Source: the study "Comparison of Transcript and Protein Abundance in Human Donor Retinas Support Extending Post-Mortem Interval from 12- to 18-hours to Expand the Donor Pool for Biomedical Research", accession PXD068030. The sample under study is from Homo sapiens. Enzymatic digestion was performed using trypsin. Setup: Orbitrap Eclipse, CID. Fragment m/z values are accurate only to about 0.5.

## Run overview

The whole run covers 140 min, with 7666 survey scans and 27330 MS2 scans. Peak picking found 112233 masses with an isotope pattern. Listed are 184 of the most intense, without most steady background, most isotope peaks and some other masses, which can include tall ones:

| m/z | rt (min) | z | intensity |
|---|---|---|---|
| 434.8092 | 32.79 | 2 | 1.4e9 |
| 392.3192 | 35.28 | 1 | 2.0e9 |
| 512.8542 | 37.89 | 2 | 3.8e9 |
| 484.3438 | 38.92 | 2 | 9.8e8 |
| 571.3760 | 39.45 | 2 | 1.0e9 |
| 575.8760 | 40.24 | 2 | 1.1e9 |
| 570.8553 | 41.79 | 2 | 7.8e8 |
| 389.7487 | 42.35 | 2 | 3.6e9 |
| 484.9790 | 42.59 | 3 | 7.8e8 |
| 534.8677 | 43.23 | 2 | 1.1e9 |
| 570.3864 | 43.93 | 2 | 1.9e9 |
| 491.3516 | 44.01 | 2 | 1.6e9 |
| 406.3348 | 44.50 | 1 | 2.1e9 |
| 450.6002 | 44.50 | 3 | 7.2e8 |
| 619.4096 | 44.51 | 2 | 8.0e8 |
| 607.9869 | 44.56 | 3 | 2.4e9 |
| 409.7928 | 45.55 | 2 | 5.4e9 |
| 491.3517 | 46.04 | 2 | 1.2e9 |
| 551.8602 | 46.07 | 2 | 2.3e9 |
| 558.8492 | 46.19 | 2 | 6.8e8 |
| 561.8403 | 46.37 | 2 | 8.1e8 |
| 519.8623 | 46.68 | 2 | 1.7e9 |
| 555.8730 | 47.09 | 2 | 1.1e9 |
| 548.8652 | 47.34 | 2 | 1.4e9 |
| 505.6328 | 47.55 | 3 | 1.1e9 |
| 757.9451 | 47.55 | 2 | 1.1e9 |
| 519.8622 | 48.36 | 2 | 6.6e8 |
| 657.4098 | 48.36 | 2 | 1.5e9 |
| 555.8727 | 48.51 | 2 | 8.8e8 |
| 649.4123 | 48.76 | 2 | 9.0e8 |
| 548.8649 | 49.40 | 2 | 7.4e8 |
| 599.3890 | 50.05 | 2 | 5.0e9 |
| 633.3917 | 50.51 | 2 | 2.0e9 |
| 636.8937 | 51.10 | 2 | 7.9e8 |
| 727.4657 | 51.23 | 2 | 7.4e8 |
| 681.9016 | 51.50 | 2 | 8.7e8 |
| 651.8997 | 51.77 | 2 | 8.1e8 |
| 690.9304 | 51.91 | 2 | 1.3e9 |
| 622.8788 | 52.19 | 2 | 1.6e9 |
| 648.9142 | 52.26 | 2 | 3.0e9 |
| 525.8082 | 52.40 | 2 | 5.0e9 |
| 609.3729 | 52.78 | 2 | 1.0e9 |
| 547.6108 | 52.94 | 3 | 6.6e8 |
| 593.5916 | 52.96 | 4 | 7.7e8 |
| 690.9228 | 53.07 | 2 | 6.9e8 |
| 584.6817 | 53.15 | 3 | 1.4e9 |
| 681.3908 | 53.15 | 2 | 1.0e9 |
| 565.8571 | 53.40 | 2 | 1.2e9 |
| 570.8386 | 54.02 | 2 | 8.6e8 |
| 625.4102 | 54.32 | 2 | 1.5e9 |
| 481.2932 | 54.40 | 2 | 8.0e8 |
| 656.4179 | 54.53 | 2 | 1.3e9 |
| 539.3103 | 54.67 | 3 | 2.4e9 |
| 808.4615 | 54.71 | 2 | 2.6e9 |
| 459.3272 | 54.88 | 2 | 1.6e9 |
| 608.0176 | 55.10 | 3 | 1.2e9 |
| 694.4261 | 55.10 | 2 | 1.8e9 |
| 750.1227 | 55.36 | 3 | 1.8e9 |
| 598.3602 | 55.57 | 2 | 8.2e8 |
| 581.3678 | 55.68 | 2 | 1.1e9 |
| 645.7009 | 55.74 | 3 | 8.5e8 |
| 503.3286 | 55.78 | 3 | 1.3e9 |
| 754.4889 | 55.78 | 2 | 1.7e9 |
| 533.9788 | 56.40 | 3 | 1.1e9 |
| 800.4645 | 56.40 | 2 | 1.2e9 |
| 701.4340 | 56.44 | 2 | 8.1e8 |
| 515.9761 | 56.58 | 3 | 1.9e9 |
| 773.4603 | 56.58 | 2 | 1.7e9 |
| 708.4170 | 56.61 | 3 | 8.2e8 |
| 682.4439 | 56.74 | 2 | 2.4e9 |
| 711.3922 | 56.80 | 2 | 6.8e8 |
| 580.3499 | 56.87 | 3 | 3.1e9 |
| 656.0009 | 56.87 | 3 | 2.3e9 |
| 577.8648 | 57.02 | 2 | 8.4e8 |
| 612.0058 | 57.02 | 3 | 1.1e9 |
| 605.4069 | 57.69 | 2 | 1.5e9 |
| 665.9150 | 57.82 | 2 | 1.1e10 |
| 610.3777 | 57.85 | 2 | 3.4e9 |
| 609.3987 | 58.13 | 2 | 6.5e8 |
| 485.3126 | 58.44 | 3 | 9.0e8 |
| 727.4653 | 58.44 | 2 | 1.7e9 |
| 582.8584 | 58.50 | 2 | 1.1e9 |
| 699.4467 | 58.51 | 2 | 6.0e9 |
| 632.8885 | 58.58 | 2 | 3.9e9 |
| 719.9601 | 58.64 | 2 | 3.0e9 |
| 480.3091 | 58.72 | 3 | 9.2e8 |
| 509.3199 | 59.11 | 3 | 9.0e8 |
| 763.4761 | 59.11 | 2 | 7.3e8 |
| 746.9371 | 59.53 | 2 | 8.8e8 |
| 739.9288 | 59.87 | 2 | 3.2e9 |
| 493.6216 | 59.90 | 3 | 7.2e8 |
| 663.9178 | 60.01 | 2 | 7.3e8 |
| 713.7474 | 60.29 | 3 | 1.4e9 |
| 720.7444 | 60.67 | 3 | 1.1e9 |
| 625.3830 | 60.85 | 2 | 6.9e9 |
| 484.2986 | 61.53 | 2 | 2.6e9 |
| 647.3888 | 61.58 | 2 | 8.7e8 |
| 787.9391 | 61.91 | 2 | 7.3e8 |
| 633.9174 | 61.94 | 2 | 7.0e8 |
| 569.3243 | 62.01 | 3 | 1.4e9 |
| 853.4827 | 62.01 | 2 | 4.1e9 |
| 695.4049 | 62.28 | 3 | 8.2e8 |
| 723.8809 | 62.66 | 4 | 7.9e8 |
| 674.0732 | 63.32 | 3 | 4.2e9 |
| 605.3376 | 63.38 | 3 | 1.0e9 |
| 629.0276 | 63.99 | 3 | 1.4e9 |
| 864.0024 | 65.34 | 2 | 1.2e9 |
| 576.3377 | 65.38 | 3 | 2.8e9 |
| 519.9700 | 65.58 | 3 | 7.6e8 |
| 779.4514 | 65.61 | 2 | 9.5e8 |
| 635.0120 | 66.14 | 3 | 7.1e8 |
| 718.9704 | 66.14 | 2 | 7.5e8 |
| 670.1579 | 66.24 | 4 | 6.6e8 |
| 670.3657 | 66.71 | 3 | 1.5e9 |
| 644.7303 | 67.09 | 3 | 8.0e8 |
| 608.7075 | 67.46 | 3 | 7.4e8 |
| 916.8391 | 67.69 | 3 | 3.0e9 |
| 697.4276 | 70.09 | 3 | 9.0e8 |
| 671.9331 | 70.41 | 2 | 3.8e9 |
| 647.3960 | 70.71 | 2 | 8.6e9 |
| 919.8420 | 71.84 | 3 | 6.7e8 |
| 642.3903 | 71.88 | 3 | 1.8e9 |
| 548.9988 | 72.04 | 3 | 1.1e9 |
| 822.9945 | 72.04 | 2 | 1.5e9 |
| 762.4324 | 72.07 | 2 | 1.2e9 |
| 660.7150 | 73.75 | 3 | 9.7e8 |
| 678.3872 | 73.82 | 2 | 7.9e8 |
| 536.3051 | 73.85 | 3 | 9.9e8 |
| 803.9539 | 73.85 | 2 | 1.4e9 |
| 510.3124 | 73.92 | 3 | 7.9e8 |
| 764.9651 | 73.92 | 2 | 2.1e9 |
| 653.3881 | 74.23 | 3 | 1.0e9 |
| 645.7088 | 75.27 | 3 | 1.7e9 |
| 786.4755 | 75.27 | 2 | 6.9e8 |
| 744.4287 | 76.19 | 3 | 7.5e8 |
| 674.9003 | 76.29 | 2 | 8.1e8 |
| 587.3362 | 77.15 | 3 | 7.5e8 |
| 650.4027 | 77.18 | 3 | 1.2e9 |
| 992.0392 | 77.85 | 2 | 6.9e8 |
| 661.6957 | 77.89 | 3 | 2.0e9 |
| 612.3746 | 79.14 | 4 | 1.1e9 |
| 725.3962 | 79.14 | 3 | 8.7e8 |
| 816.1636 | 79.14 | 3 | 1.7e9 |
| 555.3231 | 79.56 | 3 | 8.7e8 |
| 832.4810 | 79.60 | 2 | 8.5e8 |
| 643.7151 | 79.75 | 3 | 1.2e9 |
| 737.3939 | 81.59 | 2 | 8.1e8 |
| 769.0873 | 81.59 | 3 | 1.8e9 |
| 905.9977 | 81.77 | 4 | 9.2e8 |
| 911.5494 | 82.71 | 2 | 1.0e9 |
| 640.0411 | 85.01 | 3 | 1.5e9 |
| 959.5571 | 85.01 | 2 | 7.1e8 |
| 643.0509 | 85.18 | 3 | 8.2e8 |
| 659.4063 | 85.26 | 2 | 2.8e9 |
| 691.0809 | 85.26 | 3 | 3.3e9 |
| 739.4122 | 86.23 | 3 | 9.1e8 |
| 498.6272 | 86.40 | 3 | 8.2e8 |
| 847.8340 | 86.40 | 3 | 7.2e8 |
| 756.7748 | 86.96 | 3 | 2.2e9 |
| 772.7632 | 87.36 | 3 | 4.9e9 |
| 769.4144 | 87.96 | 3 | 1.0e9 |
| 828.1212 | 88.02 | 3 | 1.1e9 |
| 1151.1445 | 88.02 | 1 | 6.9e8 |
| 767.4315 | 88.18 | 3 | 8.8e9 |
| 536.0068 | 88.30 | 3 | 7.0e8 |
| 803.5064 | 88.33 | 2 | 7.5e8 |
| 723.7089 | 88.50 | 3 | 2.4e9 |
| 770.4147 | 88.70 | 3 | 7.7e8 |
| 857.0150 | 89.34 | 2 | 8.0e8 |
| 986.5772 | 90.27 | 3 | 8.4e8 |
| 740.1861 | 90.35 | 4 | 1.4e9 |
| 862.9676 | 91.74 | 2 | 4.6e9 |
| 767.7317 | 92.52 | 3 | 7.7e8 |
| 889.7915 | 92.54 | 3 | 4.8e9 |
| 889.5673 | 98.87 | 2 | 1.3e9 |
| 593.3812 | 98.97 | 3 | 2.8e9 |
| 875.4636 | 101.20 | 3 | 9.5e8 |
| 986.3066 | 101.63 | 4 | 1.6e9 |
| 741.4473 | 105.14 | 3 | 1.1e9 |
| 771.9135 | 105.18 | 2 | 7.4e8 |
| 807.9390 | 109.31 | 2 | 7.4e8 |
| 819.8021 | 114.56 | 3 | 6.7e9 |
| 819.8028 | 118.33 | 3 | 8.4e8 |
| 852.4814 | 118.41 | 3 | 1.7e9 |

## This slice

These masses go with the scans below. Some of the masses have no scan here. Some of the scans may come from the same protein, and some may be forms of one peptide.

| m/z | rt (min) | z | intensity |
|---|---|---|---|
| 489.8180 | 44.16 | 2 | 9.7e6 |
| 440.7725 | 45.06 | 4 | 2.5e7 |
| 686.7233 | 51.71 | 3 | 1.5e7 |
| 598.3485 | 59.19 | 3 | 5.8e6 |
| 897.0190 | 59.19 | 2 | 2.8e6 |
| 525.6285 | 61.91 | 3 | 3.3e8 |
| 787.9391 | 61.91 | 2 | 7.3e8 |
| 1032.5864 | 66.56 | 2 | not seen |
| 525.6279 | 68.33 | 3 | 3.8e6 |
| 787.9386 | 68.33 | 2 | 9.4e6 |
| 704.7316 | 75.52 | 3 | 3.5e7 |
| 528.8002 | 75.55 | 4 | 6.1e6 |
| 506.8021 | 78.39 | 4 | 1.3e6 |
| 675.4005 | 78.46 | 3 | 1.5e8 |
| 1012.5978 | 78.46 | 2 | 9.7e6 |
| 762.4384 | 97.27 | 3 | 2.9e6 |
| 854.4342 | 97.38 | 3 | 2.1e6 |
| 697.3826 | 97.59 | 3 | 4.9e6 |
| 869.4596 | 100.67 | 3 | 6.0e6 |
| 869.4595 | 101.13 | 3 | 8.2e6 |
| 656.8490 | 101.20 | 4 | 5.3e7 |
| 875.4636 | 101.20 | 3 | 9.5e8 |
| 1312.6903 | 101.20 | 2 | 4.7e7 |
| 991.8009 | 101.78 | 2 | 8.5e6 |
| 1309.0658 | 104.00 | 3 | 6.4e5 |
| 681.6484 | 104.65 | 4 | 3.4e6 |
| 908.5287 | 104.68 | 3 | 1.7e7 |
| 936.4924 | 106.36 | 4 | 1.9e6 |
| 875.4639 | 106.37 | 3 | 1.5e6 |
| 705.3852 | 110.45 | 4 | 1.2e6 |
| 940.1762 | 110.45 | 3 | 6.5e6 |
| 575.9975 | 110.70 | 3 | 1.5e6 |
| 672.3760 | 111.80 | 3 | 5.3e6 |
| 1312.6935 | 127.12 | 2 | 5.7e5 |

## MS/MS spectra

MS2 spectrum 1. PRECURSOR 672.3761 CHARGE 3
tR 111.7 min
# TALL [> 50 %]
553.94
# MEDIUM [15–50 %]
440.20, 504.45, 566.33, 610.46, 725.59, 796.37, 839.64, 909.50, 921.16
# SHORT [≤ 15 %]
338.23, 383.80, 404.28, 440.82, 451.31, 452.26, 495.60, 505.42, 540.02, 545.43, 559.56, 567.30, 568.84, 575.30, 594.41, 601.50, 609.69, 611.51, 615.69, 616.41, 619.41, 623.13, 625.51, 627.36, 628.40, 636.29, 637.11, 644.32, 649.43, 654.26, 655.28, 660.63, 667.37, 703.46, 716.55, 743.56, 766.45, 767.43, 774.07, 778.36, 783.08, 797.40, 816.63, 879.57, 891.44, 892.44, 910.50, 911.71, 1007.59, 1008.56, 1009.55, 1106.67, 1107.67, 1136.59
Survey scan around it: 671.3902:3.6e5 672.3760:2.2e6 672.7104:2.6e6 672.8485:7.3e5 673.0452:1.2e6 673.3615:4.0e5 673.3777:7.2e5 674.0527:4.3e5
Annotation:
y_2	338.23
b_1	404.28
y_3	451.31
y_3+i	452.26
b_6²⁺ or y_8²⁺	504.45
b_7²⁺	553.94
y_4	566.33
y_4+i	567.30
y_9²⁺	568.84
b_8²⁺	610.46
b_3	619.41
y_10²⁺	625.51
y_5	667.37
b_10²⁺	725.59
b_4	766.45
b_4+i	767.43
y_6-H2O	778.36
b_11²⁺	783.08
y_6	796.37
y_6+i	797.40
b_12²⁺	839.64
b_5	879.57
y_7-H2O	891.44
y_7	909.50
y_7+i	910.50
b_13²⁺	921.16
b_6	1007.59
y_8	1008.56
y_8+i	1009.55
b_7	1106.67
b_7+i	1107.67
y_9	1136.59
Shortlist:
  (+304.21)-VSQFLQVLETDLYR - secure
Protein: Conserved oligomeric Golgi complex subunit 8 (COG8, Q96MW5)

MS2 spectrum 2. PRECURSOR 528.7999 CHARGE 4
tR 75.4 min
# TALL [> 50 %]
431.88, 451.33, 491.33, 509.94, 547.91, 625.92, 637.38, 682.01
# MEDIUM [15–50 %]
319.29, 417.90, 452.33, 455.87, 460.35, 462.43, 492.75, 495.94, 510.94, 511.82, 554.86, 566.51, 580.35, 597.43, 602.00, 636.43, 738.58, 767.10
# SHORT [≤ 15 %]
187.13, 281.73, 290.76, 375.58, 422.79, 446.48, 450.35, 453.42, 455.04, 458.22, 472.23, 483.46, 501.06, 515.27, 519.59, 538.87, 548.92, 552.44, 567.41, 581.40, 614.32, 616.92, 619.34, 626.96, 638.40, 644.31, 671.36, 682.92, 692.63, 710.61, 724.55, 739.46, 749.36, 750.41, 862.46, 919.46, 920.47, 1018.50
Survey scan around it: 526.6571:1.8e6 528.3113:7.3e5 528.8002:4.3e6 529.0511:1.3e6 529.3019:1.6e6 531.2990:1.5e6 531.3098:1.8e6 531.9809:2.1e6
Annotation:
y_2²⁺	290.76
y_3²⁺	319.29
b_8²⁺ or y_4²⁺	375.58
b_9-H2O²⁺	422.79
b_9²⁺	431.88
y_1	451.33
y_1+i	452.33
y_5²⁺	455.87
b_10²⁺	460.35
y_6²⁺	491.33
b_11-H2O²⁺	501.06
b_11²⁺	509.94
y_7²⁺	547.91
b_12²⁺	566.51
y_2	580.35
y_2+i	581.40
y_8²⁺	597.43
b_13²⁺	602.00
y_9-H2O²⁺	616.92
y_3-H2O	619.34
y_9²⁺	625.92
y_3	637.38
y_3+i	638.40
b_14²⁺	682.01
b_15²⁺	738.58
b_8	749.36
b_16²⁺	767.10
b_9	862.46
b_10	919.46
b_10+i	920.47
b_11	1018.50
Shortlist:
  VAHALAEGLGVIAC(+57.02)IGEK(+304.21) - secure
Protein: Triosephosphate isomerase (TPI1, P60174)

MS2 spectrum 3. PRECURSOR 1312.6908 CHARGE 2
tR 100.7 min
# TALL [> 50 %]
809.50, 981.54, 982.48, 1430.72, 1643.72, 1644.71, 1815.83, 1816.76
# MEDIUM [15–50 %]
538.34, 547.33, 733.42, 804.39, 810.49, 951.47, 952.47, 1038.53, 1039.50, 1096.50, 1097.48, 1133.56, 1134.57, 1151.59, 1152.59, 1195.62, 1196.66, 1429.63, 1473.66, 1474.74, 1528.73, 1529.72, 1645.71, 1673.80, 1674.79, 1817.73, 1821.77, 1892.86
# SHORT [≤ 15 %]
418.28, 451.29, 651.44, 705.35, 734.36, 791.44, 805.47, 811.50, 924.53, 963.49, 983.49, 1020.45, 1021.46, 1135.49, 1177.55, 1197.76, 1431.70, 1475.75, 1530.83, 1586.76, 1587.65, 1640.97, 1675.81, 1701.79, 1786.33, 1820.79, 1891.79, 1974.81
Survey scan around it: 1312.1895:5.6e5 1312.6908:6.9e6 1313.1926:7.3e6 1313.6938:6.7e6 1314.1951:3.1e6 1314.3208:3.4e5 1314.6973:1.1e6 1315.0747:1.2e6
Annotation:
b_1	418.28
y_1	451.29
y_2	538.34
b_2	547.33
y_3	651.44
a_3	705.35
b_3	733.42
b_3+i	734.36
y_5-H2O	791.44
b_4	804.39
b_4+i	805.47
y_5	809.50
y_5+i	810.49
y_6	924.53
b_5	951.47
b_5+i	952.47
y_7-H2O	963.49
y_7	981.54
y_7+i	982.48
b_6-H2O	1020.45
b_6-NH3	1021.46
b_6	1038.53
y_8	1096.50
y_8+i	1097.48
b_7-H2O	1133.56
b_7-H2O+i	1134.57
b_7	1151.59
b_7+i	1152.59
y_9-H2O	1177.55
y_9	1195.62
y_9+i	1196.66
b_9	1429.63
y_11	1473.66
b_10	1528.73
b_10+i	1529.72
y_12	1586.76
y_12+i	1587.65
b_11	1643.72
b_11+i	1644.71
y_13	1673.80
b_13	1815.83
y_14	1820.79
y_15	1891.79
Shortlist:
  (+304.21)-LEWAFSLYDVDGN(+0.98)GTISK(+304.21) - secure
Protein: Recoverin (RCVRN, P35243)

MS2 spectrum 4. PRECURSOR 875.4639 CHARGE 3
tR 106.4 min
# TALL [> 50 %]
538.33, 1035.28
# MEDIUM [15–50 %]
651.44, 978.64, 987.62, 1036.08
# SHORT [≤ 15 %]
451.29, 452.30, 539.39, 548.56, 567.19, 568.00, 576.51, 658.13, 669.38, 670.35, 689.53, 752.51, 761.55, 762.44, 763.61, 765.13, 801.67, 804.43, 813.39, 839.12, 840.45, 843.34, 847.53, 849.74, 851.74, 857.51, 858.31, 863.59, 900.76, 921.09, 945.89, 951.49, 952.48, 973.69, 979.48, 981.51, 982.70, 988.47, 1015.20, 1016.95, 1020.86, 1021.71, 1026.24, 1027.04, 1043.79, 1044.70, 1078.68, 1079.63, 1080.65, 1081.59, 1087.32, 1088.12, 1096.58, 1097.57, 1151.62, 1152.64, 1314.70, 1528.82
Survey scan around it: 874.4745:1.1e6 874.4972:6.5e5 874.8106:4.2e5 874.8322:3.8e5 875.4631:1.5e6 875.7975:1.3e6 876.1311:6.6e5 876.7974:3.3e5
The same neutral mass as scan 3, at another charge, but 6 min later. Recurring here: scan 3's b_5, b_7, b_10, y_1, y_2, y_3, y_7 and y_8.
Annotation:
y_1	451.29
y_1+i	452.30
y_2	538.33
y_2+i	539.39
y_3	651.44
y_4	752.51
b_10²⁺	765.13
b_4	804.43
b_11-H2O²⁺	813.39
b_5	951.49
b_5+i	952.48
b_15-H2O²⁺	978.64
y_7	981.51
y_7+i	982.70
b_15²⁺	987.62
b_16-H2O²⁺	1035.28
b_17-H2O²⁺	1078.68
b_17²⁺	1087.32
y_8	1096.58
b_7	1151.62
b_8	1314.70
b_10	1528.82
Shortlist:
  (+304.21)-LEWAFSLYDVDGN(+0.98)GTISK(+304.21) - probable
Protein: Recoverin (RCVRN, P35243)

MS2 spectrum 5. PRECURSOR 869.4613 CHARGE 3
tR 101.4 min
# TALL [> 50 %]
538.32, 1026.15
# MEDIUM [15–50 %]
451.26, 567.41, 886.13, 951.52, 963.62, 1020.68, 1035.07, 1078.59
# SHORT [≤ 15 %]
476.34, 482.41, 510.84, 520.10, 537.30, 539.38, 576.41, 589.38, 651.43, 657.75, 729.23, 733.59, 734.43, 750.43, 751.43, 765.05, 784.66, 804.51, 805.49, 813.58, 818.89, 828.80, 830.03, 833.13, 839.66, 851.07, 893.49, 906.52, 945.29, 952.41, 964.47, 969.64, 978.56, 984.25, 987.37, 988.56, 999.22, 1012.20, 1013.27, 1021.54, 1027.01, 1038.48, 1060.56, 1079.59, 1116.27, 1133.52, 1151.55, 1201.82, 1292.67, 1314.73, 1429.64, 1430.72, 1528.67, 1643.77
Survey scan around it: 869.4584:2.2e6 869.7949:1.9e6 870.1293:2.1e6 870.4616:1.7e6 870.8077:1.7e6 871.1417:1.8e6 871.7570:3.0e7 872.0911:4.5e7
Against scan 3, the neutral mass is about 18.00 Da lighter. Recurring here: scan 3's b_6, b_7, b_9, b_10, b_11, y_1, y_2 and y_3. Moved by the same mass: that scan's y_6 to 906.52, y_7 to 963.62, y_8 to 1078.59.
Annotation:
y_1	451.26
y_7²⁺	482.41
y_2	538.32
y_2+i	539.38
y_9²⁺	589.38
y_3	651.43
b_10²⁺	765.05
b_4	804.51
b_4+i	805.49
b_11-H2O²⁺	813.58
b_12²⁺	851.07
y_6	906.52
b_5	951.52
b_5+i	952.41
y_7	963.62
y_7+i	964.47
b_15-H2O²⁺	969.64
b_15²⁺	978.56
b_16-H2O²⁺	1026.15
b_16²⁺	1035.07
b_6	1038.48
y_8-H2O	1060.56
y_8	1078.59
y_8+i	1079.59
b_7	1151.55
y_10	1292.67
b_8	1314.73
b_9	1429.64
b_9+i	1430.72
b_10	1528.67
b_11	1643.77
Shortlist:
  (+304.21)-LEWAFSLYDVDGN(-17.03)GTISK(+304.21) - favoured
Protein: Recoverin (RCVRN, P35243), if the peptide is right

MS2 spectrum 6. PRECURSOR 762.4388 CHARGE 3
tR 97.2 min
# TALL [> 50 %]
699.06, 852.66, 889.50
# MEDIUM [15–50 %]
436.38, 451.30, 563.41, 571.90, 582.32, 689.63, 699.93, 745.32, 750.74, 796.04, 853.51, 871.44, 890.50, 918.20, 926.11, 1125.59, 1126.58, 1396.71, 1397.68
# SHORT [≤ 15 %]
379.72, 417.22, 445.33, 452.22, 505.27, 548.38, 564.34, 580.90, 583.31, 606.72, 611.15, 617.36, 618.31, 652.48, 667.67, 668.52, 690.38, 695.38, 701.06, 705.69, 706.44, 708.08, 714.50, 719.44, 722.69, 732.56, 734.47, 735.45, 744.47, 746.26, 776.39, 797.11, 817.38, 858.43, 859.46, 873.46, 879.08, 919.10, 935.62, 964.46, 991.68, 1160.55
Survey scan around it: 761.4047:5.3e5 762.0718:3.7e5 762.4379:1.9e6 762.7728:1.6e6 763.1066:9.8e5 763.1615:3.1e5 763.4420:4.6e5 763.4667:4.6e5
Annotation:
y_3	417.22
b_6²⁺	445.33
b_2	505.27
y_10²⁺	563.41
b_9-H2O²⁺	571.90
b_9²⁺	580.90
y_11²⁺	606.72
y_5	617.36
b_3	618.31
y_13²⁺	699.06
b_12²⁺	714.50
y_6	745.32
y_6+i	746.26
b_5	776.39
y_7	858.43
y_7+i	859.46
b_6-H2O	871.44
b_6	889.50
b_6+i	890.50
b_16-H2O²⁺	926.11
b_17²⁺	991.68
y_10	1125.59
y_10+i	1126.58
b_9	1160.55
y_13	1396.71
y_13+i	1397.68
Shortlist:
  (+304.21)-EALASLPSSPGLLQSLLER - secure
Protein: Lysine-specific demethylase 5C (KDM5C, P41229)

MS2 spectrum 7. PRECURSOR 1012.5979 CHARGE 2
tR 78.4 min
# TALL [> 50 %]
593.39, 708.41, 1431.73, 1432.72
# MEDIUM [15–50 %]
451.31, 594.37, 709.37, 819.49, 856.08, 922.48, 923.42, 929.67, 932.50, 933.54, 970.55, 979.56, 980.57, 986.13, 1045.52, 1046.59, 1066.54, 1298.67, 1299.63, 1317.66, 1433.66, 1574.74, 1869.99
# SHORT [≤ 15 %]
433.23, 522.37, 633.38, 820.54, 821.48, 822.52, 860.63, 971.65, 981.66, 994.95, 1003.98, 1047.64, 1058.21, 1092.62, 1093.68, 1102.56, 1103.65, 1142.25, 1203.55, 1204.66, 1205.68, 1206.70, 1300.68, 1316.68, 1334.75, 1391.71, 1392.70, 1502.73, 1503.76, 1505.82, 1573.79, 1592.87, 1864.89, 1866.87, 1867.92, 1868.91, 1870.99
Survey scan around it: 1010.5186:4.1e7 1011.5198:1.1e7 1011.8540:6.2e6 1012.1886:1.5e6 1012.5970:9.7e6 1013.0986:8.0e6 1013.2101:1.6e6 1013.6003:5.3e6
Annotation:
b_1	433.23
y_1	451.31
y_2	522.37
y_3	593.39
y_3+i	594.37
b_3	633.38
y_4	708.41
y_4+i	709.37
b_5	819.49
b_5+i	820.54
y_5	821.48
y_6	922.48
y_6+i	923.42
b_6	932.50
b_6+i	933.54
y_7	979.56
y_7+i	980.57
b_7	1045.52
b_7+i	1046.59
y_8	1092.62
b_8	1102.56
b_8+i	1103.65
b_9	1203.55
y_9	1205.68
y_9+i	1206.70
b_10-H2O	1298.67
b_10-H2O+i	1299.63
b_10	1316.68
y_10-NH3	1317.66
y_10	1334.75
y_11	1391.71
b_11	1431.73
b_12	1502.73
b_12+i	1503.76
b_13	1573.79
Shortlist:
  (+304.21)-QSLGELIGTLN(+0.98)AAK(+304.21) - secure
Protein: Triosephosphate isomerase (TPI1, P60174)

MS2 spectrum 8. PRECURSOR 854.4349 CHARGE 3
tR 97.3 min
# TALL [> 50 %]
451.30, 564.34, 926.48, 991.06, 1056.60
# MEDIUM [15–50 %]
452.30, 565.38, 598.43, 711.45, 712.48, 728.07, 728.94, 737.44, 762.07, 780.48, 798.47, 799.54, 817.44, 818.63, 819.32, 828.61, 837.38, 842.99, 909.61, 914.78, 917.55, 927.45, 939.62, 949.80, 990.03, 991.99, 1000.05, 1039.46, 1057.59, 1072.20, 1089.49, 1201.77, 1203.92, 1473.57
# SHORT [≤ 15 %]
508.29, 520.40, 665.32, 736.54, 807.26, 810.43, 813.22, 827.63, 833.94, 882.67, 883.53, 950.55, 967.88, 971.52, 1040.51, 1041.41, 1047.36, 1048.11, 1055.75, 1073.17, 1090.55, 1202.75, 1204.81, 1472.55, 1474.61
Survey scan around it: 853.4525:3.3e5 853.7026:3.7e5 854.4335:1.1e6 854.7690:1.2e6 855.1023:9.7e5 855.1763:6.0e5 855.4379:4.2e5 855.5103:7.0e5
Annotation:
y_1	451.30
y_2	564.34
y_2+i	565.38
y_3	711.45
y_3+i	712.48
b_9-H2O²⁺	728.07
y_9²⁺	762.07
y_4-H2O	780.48
y_4	798.47
y_10²⁺ or b_10²⁺	818.63
b_11²⁺ or y_11²⁺	882.67
y_5 or b_5	926.48
b_6	1039.46
y_6	1089.49
y_6+i	1090.55
b_9	1472.55
Shortlist:
  (+304.21)-FSEEELC(+57.02)SWYQSFLK(+304.21) - secure
Protein: Recoverin (RCVRN, P35243)

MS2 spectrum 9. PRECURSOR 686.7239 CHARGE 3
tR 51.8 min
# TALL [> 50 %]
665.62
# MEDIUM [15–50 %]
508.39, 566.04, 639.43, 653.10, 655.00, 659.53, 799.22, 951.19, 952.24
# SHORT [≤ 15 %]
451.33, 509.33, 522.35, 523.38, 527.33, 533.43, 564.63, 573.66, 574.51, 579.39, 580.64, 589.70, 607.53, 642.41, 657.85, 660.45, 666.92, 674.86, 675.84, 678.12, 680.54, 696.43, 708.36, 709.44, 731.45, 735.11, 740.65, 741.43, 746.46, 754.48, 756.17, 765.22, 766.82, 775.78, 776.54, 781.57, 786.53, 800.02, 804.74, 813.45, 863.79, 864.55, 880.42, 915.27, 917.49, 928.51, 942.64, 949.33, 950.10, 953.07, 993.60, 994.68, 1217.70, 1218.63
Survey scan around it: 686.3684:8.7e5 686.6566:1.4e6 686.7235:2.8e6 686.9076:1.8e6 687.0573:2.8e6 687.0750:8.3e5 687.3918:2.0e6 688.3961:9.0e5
Annotation:
y_1	451.33
y_2	508.39
y_2+i	509.33
y_7²⁺	533.43
b_7²⁺	566.04
y_3	579.39
b_8²⁺	639.43
b_3	696.43
b_10²⁺	740.65
b_11-H2O²⁺	766.82
y_5	781.57
b_5	880.42
y_6	928.51
b_6	993.60
b_6+i	994.68
Shortlist:
  (+304.21)-EYVIALHM(+15.99)TTAGK(+304.21) - secure
Protein: Recoverin (RCVRN, P35243)

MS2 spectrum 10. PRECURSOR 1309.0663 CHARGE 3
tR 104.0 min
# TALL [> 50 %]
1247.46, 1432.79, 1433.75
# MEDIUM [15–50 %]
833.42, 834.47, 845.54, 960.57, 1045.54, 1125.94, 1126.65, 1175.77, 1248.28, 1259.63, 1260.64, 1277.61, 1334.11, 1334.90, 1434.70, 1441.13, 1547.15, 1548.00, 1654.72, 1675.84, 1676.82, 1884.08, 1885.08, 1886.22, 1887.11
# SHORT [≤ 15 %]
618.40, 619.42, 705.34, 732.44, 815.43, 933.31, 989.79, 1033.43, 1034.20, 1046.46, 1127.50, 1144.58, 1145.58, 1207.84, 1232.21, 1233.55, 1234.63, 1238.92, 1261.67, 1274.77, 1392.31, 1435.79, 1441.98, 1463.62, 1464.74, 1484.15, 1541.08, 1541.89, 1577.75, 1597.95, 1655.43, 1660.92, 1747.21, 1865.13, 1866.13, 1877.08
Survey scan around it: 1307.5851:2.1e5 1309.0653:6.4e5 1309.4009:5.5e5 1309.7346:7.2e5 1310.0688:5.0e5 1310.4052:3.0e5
Annotation:
b_3	618.40
y_3	619.42
b_4	705.34
y_4	732.44
b_5-H2O	815.43
b_5	833.42
b_5+i	834.47
y_5	845.54
y_11²⁺	933.31
y_6	960.57
y_12²⁺	989.79
b_7	1045.54
b_7+i	1046.46
y_16²⁺	1125.94
b_8	1144.58
b_8+i	1145.58
y_18²⁺	1232.21
b_19²⁺	1247.46
b_9	1259.63
b_9+i	1260.64
y_20²⁺	1334.11
y_10	1432.79
y_22²⁺	1441.13
b_11	1463.62
b_11+i	1464.74
b_24²⁺	1541.08
y_24²⁺	1547.15
y_26²⁺	1654.72
b_13	1675.84
b_13+i	1676.82
y_11	1865.13
y_11+i	1866.13
Shortlist:
  (+304.21)-ELASQPDVDGFLVGGASLK(+304.21)PEFVDIIN(-17.03)AK(+304.21) - favoured
Protein: Triosephosphate isomerase (TPI1, P60174), if the peptide is right

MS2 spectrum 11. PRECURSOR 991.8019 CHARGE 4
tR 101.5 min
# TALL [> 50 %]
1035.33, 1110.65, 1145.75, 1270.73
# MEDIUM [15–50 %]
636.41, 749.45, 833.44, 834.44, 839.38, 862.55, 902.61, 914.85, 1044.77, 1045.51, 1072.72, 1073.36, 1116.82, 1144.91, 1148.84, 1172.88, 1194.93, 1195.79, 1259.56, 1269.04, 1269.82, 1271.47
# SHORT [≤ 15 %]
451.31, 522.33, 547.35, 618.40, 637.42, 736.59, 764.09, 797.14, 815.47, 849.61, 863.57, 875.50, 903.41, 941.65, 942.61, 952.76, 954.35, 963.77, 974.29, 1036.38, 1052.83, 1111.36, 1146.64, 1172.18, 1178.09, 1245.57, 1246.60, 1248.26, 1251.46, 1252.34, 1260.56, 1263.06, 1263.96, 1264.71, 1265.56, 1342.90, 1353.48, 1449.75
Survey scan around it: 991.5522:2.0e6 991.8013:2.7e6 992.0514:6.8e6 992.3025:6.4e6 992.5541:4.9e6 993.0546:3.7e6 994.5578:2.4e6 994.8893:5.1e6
Annotation:
y_1	451.31
y_2	522.33
b_2	547.35
b_3	618.40
y_3	636.41
y_3+i	637.42
y_10²⁺	736.59
y_4	749.45
y_16³⁺	764.09
b_5-H2O	815.47
b_5	833.44
b_5+i	834.44
y_5	862.55
y_5+i	863.57
y_11²⁺	952.76
y_24³⁺	1044.77
b_7	1045.51
y_13²⁺	1052.83
y_15²⁺	1116.82
y_17²⁺	1194.93
y_8	1245.57
y_8+i	1246.60
y_18²⁺	1251.46
b_9	1259.56
b_9+i	1260.56
y_20²⁺	1353.48
Shortlist:
  (+304.21)-ELASQPDVDGFLVGGASLK(+304.21)PEFVDIINAK(+304.21) with a sodium ion in place of a proton (+21.982 Da); the site is not settled - probable
Protein: Triosephosphate isomerase (TPI1, P60174)

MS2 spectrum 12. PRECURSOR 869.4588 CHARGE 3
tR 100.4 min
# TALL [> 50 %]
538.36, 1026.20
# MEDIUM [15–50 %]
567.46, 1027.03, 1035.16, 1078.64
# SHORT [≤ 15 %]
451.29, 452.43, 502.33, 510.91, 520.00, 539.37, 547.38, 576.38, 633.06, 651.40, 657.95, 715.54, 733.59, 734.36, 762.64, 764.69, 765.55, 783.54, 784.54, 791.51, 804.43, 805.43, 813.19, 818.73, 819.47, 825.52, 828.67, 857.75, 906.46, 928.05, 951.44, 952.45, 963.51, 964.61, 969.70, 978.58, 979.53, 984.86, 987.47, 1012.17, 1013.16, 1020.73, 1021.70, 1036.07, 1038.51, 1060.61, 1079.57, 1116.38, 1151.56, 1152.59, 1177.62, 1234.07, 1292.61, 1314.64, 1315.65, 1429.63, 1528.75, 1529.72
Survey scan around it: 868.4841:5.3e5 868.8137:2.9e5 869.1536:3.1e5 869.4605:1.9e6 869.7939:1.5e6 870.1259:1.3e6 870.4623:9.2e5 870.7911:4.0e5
Against scan 3, the neutral mass is about 18.01 Da lighter. Shared peaks include scan 3's b_5, b_6, b_7, b_9, b_10, y_1, y_2 and y_3. Moved by the same mass: scan 3's y_6 to 906.46, y_7 to 963.51, y_9 to 1177.62.
Annotation:
y_1	451.29
y_1+i	452.43
y_2	538.36
y_2+i	539.37
b_2	547.38
y_3	651.40
b_8²⁺	657.95
b_3	733.59
b_10²⁺	764.69
y_5-H2O	791.51
b_4	804.43
y_13-H2O²⁺	819.47
y_6	906.46
b_14²⁺	928.05
b_5	951.44
b_5+i	952.45
y_7	963.51
y_7+i	964.61
b_15²⁺	978.58
y_16-H2O²⁺	1021.70
b_16-H2O²⁺	1026.20
b_16²⁺	1035.16
b_6	1038.51
y_8-H2O	1060.61
y_8 or b_17²⁺	1078.64
b_7	1151.56
b_7+i	1152.59
y_9	1177.62
y_10	1292.61
b_8	1314.64
b_8+i	1315.65
b_9	1429.63
b_10	1528.75
b_10+i	1529.72
Shortlist:
  (+304.21)-LEWAFSLYDVDGN(-17.03)GTISK(+304.21) - favoured
Protein: Recoverin (RCVRN, P35243), if the peptide is right

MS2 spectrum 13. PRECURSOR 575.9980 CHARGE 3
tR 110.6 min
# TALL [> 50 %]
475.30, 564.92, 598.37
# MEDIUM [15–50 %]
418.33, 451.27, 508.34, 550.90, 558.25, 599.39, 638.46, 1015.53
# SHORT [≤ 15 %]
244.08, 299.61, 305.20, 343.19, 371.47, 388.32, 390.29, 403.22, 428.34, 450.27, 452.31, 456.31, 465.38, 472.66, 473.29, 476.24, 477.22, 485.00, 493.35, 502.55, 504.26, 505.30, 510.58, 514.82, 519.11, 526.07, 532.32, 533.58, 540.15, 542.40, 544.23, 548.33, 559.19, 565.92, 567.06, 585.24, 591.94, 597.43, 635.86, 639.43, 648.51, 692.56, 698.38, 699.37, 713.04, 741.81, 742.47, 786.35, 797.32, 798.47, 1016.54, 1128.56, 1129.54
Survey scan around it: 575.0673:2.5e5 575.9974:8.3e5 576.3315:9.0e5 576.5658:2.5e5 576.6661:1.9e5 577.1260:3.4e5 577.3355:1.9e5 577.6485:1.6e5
Annotation:
b_2	244.08
b_3	343.19
y_1	451.27
y_1+i	452.31
b_4	456.31
b_9²⁺	508.34
y_6²⁺	514.82
b_10²⁺	564.92
b_5	585.24
y_2	598.37
y_2+i	599.39
y_8²⁺	635.86
b_11²⁺	638.46
y_9²⁺	692.56
b_6	698.38
b_6+i	699.37
b_9	1015.53
b_9+i	1016.54
b_10	1128.56
b_10+i	1129.54
Shortlist:
  NEVLEIVM(+15.99)AIFK(+304.21) - secure
Protein: Recoverin (RCVRN, P35243)

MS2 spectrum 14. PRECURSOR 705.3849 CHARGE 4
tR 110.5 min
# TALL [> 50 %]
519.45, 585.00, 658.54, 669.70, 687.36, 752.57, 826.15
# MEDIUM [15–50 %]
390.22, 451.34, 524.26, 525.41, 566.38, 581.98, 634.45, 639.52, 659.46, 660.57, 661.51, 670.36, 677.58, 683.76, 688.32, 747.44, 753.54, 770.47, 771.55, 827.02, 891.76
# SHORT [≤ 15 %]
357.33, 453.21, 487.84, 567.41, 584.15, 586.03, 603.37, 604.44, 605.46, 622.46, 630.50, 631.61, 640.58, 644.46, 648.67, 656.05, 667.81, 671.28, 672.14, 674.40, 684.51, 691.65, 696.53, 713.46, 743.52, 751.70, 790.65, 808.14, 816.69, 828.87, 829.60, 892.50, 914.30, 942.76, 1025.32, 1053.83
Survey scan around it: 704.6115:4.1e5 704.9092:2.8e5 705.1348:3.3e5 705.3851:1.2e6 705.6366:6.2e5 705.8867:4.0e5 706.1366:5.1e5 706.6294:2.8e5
Annotation:
y_1	451.34
y_7²⁺	519.45
y_2	566.38
y_2+i	567.41
y_8²⁺	585.00
b_10-H2O²⁺	630.50
b_3	634.45
b_10²⁺	639.52
y_9²⁺	658.54
y_3	713.46
b_4	747.44
b_12²⁺	752.57
y_4	770.47
b_13²⁺	826.15
b_14²⁺	891.76
y_14²⁺	914.30
y_15²⁺	942.76
b_17²⁺	1025.32
b_18²⁺	1053.83
Shortlist:
  (+304.21)-EEALSTGGLDLIFMPGLGFDK(+304.21) - secure
Protein: 5-formyltetrahydrofolate cyclo-ligase (MTHFS, P49914)

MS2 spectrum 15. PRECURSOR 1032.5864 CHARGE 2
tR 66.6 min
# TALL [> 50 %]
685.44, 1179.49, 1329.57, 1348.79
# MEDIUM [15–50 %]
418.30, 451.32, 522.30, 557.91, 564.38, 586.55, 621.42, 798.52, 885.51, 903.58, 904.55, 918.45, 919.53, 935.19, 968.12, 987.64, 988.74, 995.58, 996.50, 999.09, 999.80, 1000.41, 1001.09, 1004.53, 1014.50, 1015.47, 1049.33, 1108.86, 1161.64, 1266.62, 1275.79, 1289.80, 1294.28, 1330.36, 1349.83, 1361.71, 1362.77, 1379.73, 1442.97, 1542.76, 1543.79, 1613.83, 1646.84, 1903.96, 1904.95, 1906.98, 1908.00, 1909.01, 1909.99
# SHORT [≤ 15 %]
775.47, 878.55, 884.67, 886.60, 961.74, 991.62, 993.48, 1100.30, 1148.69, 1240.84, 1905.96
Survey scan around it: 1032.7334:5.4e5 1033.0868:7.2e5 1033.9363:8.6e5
Annotation:
b_1	418.30
y_1	451.32
y_2	522.30
y_3	685.44
b_4	775.47
y_4	798.52
y_5	885.51
y_5+i	886.60
b_5	903.58
y_6-H2O	996.50
y_6	1014.50
y_6+i	1015.47
y_7	1161.64
b_7	1179.49
b_8	1266.62
y_8	1289.80
b_9-H2O	1361.71
b_9-H2O+i	1362.77
b_9	1379.73
b_10	1542.76
b_10+i	1543.79
b_11	1613.83
y_11	1646.84
Shortlist:
  (+304.21)-ITQQQFQ(+0.98)SIYAK(+304.21) - secure
Protein: Recoverin (RCVRN, P35243)

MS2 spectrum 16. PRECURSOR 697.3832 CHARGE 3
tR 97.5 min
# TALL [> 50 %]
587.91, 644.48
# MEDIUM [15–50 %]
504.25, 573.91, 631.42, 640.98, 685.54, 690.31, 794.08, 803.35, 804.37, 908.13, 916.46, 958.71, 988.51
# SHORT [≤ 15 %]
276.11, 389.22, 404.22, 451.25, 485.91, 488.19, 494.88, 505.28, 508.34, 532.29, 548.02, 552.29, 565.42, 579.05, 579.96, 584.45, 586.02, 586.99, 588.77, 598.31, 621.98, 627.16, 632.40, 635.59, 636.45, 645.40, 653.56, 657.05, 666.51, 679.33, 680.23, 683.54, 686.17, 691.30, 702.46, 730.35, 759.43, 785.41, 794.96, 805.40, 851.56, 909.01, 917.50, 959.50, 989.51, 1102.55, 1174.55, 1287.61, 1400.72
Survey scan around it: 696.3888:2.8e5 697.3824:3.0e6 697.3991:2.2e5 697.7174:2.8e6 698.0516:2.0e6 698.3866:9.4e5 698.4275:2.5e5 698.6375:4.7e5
Annotation:
y_2	276.11
y_3	389.22
b_1	404.22
b_8-H2O²⁺	485.91
b_8²⁺	494.88
y_4	504.25
y_4+i	505.28
b_3	532.29
y_8²⁺	552.29
b_9²⁺	587.91
b_4	631.42
b_4+i	632.40
b_10-H2O²⁺	635.59
b_10²⁺	644.48
y_10²⁺	666.51
y_5	690.31
y_5+i	691.30
b_5	702.46
y_12²⁺	730.35
b_6	759.43
b_12²⁺	794.08
y_6	803.35
y_6+i	804.37
b_13²⁺	851.56
b_14²⁺	908.13
y_7	916.46
y_7+i	917.50
b_15²⁺	958.71
b_8	988.51
b_8+i	989.51
y_8	1102.55
b_9	1174.55
b_10	1287.61
b_11	1400.72
Shortlist:
  (+304.21)-VGAVAGNDWLIWDITR - secure
Protein: Nucleoporin Nup37 (NUP37, Q8NFH4)

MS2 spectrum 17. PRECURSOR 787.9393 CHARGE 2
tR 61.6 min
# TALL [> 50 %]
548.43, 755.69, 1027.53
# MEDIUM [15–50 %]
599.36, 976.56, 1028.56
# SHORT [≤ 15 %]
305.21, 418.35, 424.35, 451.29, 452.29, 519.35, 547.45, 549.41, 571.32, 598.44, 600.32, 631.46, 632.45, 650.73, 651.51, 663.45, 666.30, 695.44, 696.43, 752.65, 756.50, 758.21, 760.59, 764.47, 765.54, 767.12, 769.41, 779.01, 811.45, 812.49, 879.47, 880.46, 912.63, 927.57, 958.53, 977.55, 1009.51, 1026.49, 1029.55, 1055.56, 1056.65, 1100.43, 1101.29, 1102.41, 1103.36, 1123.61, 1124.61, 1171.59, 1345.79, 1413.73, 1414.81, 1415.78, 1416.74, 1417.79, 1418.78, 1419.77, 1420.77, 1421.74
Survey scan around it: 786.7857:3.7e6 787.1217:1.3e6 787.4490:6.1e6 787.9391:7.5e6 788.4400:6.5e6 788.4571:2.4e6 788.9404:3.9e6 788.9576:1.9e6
Annotation:
a_1	424.35
y_1	451.29
b_1	452.29
y_2	548.43
y_2+i	549.41
a_2	571.32
b_2	599.36
b_2+i	600.32
y_3	663.45
b_3	696.43
y_4	764.47
y_4+i	765.54
precursor-H2O²⁺	779.01
b_4	811.45
b_4+i	812.49
y_5	879.47
y_5+i	880.46
b_5	912.63
y_6-H2O	958.53
y_6	976.56
y_6+i	977.55
b_6-H2O	1009.51
b_6	1027.53
b_6+i	1028.56
y_7	1123.61
b_7	1124.61
Shortlist:
  (+304.21)-FFPDTDPK(+304.21) - secure
Protein: Recoverin (RCVRN, P35243)

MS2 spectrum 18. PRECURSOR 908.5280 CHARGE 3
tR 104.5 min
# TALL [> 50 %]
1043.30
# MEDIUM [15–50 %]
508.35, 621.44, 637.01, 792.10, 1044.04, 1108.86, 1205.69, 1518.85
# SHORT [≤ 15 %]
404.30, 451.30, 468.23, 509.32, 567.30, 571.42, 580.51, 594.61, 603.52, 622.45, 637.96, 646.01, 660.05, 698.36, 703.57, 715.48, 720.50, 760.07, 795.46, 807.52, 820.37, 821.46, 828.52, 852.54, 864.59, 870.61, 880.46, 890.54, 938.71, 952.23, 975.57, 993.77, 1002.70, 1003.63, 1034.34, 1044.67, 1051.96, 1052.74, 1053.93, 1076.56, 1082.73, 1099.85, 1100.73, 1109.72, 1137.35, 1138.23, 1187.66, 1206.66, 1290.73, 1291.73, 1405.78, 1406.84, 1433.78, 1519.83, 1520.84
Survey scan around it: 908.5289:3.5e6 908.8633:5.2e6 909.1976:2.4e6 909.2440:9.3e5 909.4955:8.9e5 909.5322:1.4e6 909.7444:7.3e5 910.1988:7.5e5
Annotation:
b_1	404.30
y_1	451.30
y_2	508.35
y_2+i	509.32
y_9²⁺	603.52
y_3	621.44
y_3+i	622.45
y_10²⁺	660.05
b_4	715.48
y_4	720.50
b_11²⁺	760.07
b_5	828.52
b_15²⁺	952.23
b_6	975.57
b_16²⁺	1002.70
b_17-H2O²⁺	1043.30
b_7	1076.56
b_18²⁺	1108.86
b_19²⁺	1137.35
y_9-H2O	1187.66
y_9	1205.69
y_9+i	1206.66
b_9	1290.73
b_9+i	1291.73
b_10	1405.78
b_10+i	1406.84
y_11	1433.78
b_11	1518.85
b_11+i	1519.83
Shortlist:
  (+304.21)-VPDVLFTTIDLPTDATVIGK(+304.21) - secure
Protein: C2 domain-containing protein 5 (C2CD5, Q86YS7)

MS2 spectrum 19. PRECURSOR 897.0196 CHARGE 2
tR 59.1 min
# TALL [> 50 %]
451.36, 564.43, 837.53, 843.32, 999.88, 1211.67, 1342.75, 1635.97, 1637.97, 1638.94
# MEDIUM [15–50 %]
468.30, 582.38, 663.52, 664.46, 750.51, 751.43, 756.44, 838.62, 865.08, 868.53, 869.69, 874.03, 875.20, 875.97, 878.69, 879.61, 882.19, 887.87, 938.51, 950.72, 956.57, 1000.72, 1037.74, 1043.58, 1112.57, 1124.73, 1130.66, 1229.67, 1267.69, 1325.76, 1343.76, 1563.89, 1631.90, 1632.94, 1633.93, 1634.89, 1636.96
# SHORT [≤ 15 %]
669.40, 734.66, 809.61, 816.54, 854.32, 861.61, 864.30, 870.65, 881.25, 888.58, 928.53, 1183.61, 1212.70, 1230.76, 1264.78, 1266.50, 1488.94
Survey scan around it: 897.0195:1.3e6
Annotation:
y_1	451.36
b_1	468.30
y_2	564.43
b_2	582.38
y_3	663.52
b_3	669.40
y_4	750.51
y_4+i	751.43
b_4	756.44
y_5	837.53
y_5+i	838.62
b_5	843.32
precursor-H2O²⁺	887.87
a_6	928.53
b_6-H2O	938.51
y_6	950.72
b_6	956.57
y_7	1037.74
b_7	1043.58
b_8-H2O	1112.57
y_8	1124.73
b_8	1130.66
y_9	1211.67
y_9+i	1212.70
b_9	1229.67
b_9+i	1230.76
y_10	1325.76
b_10	1342.75
b_10+i	1343.76
Shortlist:
  (+304.21)-YNSSSISSVLK(+304.21) - secure
Protein: RNA-binding protein FXR2 (FXR2, P51116)

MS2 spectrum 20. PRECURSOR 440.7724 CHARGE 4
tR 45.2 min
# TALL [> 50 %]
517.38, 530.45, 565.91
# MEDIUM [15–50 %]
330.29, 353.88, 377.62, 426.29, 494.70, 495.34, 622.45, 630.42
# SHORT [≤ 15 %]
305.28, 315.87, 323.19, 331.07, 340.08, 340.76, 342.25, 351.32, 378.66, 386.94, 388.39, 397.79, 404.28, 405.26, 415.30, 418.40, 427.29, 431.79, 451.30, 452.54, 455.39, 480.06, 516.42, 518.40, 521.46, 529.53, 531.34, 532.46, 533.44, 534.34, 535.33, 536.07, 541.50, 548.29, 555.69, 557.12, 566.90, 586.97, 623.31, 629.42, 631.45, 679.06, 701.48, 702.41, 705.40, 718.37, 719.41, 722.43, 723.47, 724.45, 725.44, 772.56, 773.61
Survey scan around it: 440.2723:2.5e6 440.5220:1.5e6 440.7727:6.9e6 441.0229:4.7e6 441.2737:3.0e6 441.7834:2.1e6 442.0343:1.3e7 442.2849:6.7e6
Annotation:
b_1	404.28
b_1+i	405.26
y_9³⁺	415.30
y_7²⁺	480.06
b_5²⁺	494.70
b_2	517.38
b_2+i	518.40
y_9²⁺	622.45
y_6	772.56
y_6+i	773.61
Shortlist:
  (+304.21)-VLQ(+0.98)RWSRQILR - outside chance
  (+304.21)-VLQRWSRQ(+0.98)ILR - outside chance
Protein: Serine/threonine-protein kinase WNK4 (WNK4, Q96J92), if the peptide is right

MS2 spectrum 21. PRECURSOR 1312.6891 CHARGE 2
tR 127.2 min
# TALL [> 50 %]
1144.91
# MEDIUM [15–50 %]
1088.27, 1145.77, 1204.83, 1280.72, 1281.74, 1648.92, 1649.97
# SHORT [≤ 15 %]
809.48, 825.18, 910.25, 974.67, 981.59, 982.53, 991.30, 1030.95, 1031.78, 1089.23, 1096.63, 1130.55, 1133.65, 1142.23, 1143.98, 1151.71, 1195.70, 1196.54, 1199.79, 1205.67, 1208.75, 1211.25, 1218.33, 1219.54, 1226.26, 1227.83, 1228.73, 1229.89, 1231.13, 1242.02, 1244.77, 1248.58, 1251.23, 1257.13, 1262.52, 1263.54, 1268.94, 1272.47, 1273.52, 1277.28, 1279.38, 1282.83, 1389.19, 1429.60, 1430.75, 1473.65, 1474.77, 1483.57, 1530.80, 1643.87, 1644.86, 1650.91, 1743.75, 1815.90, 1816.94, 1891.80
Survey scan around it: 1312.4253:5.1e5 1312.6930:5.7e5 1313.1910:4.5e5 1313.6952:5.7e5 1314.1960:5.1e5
Same precursor as scan 3, but 26 min later. Recurring here: scan 3's b_9, b_11, b_13, y_5, y_7, y_8, y_9 and y_11.
Annotation:
y_5	809.48
y_7	981.59
y_7+i	982.53
y_8	1096.63
b_7-H2O	1133.65
b_7	1151.71
y_9	1195.70
y_9+i	1196.54
b_9	1429.60
b_9+i	1430.75
y_11	1473.65
b_11	1643.87
b_11+i	1644.86
b_13	1815.90
b_13+i	1816.94
Shortlist:
  (+304.21)-LEWAFSLYDVDGN(+0.98)GTISK(+304.21) - favoured
Protein: Recoverin (RCVRN, P35243), if the peptide is right

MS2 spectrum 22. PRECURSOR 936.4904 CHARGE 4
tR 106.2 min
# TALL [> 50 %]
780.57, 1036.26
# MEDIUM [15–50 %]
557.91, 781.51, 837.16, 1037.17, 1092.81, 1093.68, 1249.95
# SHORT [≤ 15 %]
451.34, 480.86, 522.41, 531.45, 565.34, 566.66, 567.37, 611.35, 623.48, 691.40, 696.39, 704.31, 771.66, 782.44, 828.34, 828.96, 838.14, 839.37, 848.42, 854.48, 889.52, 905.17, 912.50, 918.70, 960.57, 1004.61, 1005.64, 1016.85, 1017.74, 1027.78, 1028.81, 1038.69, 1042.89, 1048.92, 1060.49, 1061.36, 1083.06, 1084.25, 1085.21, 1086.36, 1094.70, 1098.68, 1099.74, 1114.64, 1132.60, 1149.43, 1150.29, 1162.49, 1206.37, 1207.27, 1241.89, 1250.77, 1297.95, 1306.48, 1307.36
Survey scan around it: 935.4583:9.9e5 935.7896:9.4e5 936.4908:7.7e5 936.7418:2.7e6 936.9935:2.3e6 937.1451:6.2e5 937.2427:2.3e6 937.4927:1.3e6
Annotation:
y_1	451.34
y_2	565.34
b_10²⁺	623.48
y_3	696.39
b_4	704.31
b_13²⁺	780.57
b_14²⁺	837.16
b_6	889.52
b_7	960.57
y_14²⁺	1036.26
y_6	1038.69
y_15²⁺	1092.81
b_9-H2O	1114.64
b_9	1132.60
y_16²⁺	1149.43
y_17²⁺	1206.37
y_18²⁺	1249.95
y_19²⁺	1306.48
Shortlist:
  (+304.21)-AQAEANATAISNLLPFMEYEVHTQLMNK(+304.21) - secure
Protein: C2 domain-containing protein 5 (C2CD5, Q86YS7)

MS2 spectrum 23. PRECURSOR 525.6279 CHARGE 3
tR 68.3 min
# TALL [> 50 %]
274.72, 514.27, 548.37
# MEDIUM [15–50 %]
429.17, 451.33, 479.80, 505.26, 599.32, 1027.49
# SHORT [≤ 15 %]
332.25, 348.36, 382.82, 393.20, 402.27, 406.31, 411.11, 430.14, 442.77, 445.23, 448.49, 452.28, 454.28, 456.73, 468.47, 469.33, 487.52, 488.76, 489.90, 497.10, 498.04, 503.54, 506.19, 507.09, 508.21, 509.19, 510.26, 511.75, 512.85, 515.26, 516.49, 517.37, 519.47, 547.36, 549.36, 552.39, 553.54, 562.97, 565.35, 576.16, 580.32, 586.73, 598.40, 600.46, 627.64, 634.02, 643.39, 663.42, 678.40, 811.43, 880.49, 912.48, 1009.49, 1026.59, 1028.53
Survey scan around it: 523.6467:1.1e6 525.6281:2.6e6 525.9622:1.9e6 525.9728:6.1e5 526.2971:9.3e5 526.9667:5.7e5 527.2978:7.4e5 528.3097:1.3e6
The same neutral mass as scan 17, at another charge, but 7 min later. The peaks in common include scan 17's b_2, b_4, b_5, b_6, y_1, y_2 and y_3.
Annotation:
y_2²⁺	274.72
y_4²⁺	382.82
y_1	451.33
b_5²⁺	456.73
y_6-H2O²⁺	479.80
y_6²⁺	488.76
b_6-H2O²⁺	505.26
b_6²⁺	514.27
y_2	548.37
y_2+i	549.36
b_7²⁺	562.97
b_2	599.32
b_2+i	600.46
y_3	663.42
b_3-H2O	678.40
b_4	811.43
b_5	912.48
b_6-H2O	1009.49
b_6	1027.49
b_6+i	1028.53
Shortlist:
  (+304.21)-FFPDTDPK(+304.21) - secure
Protein: Recoverin (RCVRN, P35243)

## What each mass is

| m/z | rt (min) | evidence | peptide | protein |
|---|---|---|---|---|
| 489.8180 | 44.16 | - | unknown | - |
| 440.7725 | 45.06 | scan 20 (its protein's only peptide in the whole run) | (+304.21)-VLQ(+0.98)RWSRQILR (only a guess) | WNK4, if the peptide is right (rests on one peptide) |
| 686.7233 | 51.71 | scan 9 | (+304.21)-EYVIALHM(+15.99)TTAGK(+304.21) | RCVRN |
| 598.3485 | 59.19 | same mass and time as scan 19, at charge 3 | (+304.21)-YNSSSISSVLK(+304.21) | FXR2 |
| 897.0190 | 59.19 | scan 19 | (+304.21)-YNSSSISSVLK(+304.21) | FXR2 |
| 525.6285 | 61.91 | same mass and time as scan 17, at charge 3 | (+304.21)-FFPDTDPK(+304.21) | RCVRN |
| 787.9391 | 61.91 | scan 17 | (+304.21)-FFPDTDPK(+304.21) | RCVRN |
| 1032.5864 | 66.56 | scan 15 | (+304.21)-ITQQQFQ(+0.98)SIYAK(+304.21) | RCVRN |
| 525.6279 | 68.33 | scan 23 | (+304.21)-FFPDTDPK(+304.21) | RCVRN |
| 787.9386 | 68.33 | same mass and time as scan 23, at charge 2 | (+304.21)-FFPDTDPK(+304.21) | RCVRN |
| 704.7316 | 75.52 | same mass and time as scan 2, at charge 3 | VAHALAEGLGVIAC(+57.02)IGEK(+304.21) | TPI1 |
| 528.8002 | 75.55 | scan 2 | VAHALAEGLGVIAC(+57.02)IGEK(+304.21) | TPI1 |
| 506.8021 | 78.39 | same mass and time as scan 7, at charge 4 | (+304.21)-QSLGELIGTLN(+0.98)AAK(+304.21) | TPI1 |
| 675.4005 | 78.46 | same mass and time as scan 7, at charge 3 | (+304.21)-QSLGELIGTLN(+0.98)AAK(+304.21) | TPI1 |
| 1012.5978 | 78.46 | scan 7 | (+304.21)-QSLGELIGTLN(+0.98)AAK(+304.21) | TPI1 |
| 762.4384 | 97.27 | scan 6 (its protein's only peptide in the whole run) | (+304.21)-EALASLPSSPGLLQSLLER | KDM5C (rests on one peptide) |
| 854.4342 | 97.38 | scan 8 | (+304.21)-FSEEELC(+57.02)SWYQSFLK(+304.21) | RCVRN |
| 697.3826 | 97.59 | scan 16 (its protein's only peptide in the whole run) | (+304.21)-VGAVAGNDWLIWDITR | NUP37 (rests on one peptide) |
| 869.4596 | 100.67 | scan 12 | (+304.21)-LEWAFSLYDVDGN(-17.03)GTISK(+304.21) (uncertain) | RCVRN, if the peptide is right |
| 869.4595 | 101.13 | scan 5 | (+304.21)-LEWAFSLYDVDGN(-17.03)GTISK(+304.21) (uncertain) | RCVRN, if the peptide is right |
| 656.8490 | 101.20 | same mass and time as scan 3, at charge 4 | (+304.21)-LEWAFSLYDVDGN(+0.98)GTISK(+304.21) | RCVRN |
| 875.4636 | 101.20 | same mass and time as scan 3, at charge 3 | (+304.21)-LEWAFSLYDVDGN(+0.98)GTISK(+304.21) | RCVRN |
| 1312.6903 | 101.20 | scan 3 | (+304.21)-LEWAFSLYDVDGN(+0.98)GTISK(+304.21) | RCVRN |
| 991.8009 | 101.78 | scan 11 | (+304.21)-ELASQPDVDGFLVGGASLK(+304.21)PEFVDIINAK(+304.21) with a sodium ion in place of a proton (+21.982 Da); the site is not settled | TPI1 |
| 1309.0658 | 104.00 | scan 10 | (+304.21)-ELASQPDVDGFLVGGASLK(+304.21)PEFVDIIN(-17.03)AK(+304.21) (uncertain) | TPI1, if the peptide is right |
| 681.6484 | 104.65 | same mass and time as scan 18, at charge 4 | (+304.21)-VPDVLFTTIDLPTDATVIGK(+304.21) | C2CD5 |
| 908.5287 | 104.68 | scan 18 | (+304.21)-VPDVLFTTIDLPTDATVIGK(+304.21) | C2CD5 |
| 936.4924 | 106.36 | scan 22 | (+304.21)-AQAEANATAISNLLPFMEYEVHTQLMNK(+304.21) | C2CD5 |
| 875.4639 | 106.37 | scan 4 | (+304.21)-LEWAFSLYDVDGN(+0.98)GTISK(+304.21) | RCVRN |
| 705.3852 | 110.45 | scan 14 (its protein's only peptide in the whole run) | (+304.21)-EEALSTGGLDLIFMPGLGFDK(+304.21) | MTHFS (rests on one peptide) |
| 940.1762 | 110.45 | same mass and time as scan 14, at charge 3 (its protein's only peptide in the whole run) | (+304.21)-EEALSTGGLDLIFMPGLGFDK(+304.21) | MTHFS (rests on one peptide) |
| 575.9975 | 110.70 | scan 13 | NEVLEIVM(+15.99)AIFK(+304.21) | RCVRN |
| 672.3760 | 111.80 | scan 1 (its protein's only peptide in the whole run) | (+304.21)-VSQFLQVLETDLYR | COG8 (rests on one peptide) |
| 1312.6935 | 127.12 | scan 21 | (+304.21)-LEWAFSLYDVDGN(+0.98)GTISK(+304.21) (uncertain) | RCVRN, if the peptide is right |

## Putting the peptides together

- Scans 2, 7 and 11: 3 peptides of Triosephosphate isomerase (TPI1, P60174). These scans cover residues 20-33, 114-131 and 220-248 of its 249 residues. Scan 10 may belong here too.
- Scans 3, 4, 8, 9, 13, 15, 17 and 23: 6 peptides of Recoverin (RCVRN, P35243). These scans cover residues 23-37, 44-63, 85-97 and 102-131 of its 200 residues. Scans 5, 12 and 21 may belong here too.
- Scans 18 and 22: 2 peptides of C2 domain-containing protein 5 (C2CD5, Q86YS7). These scans cover residues 491-510 and 525-552 of its 1000 residues.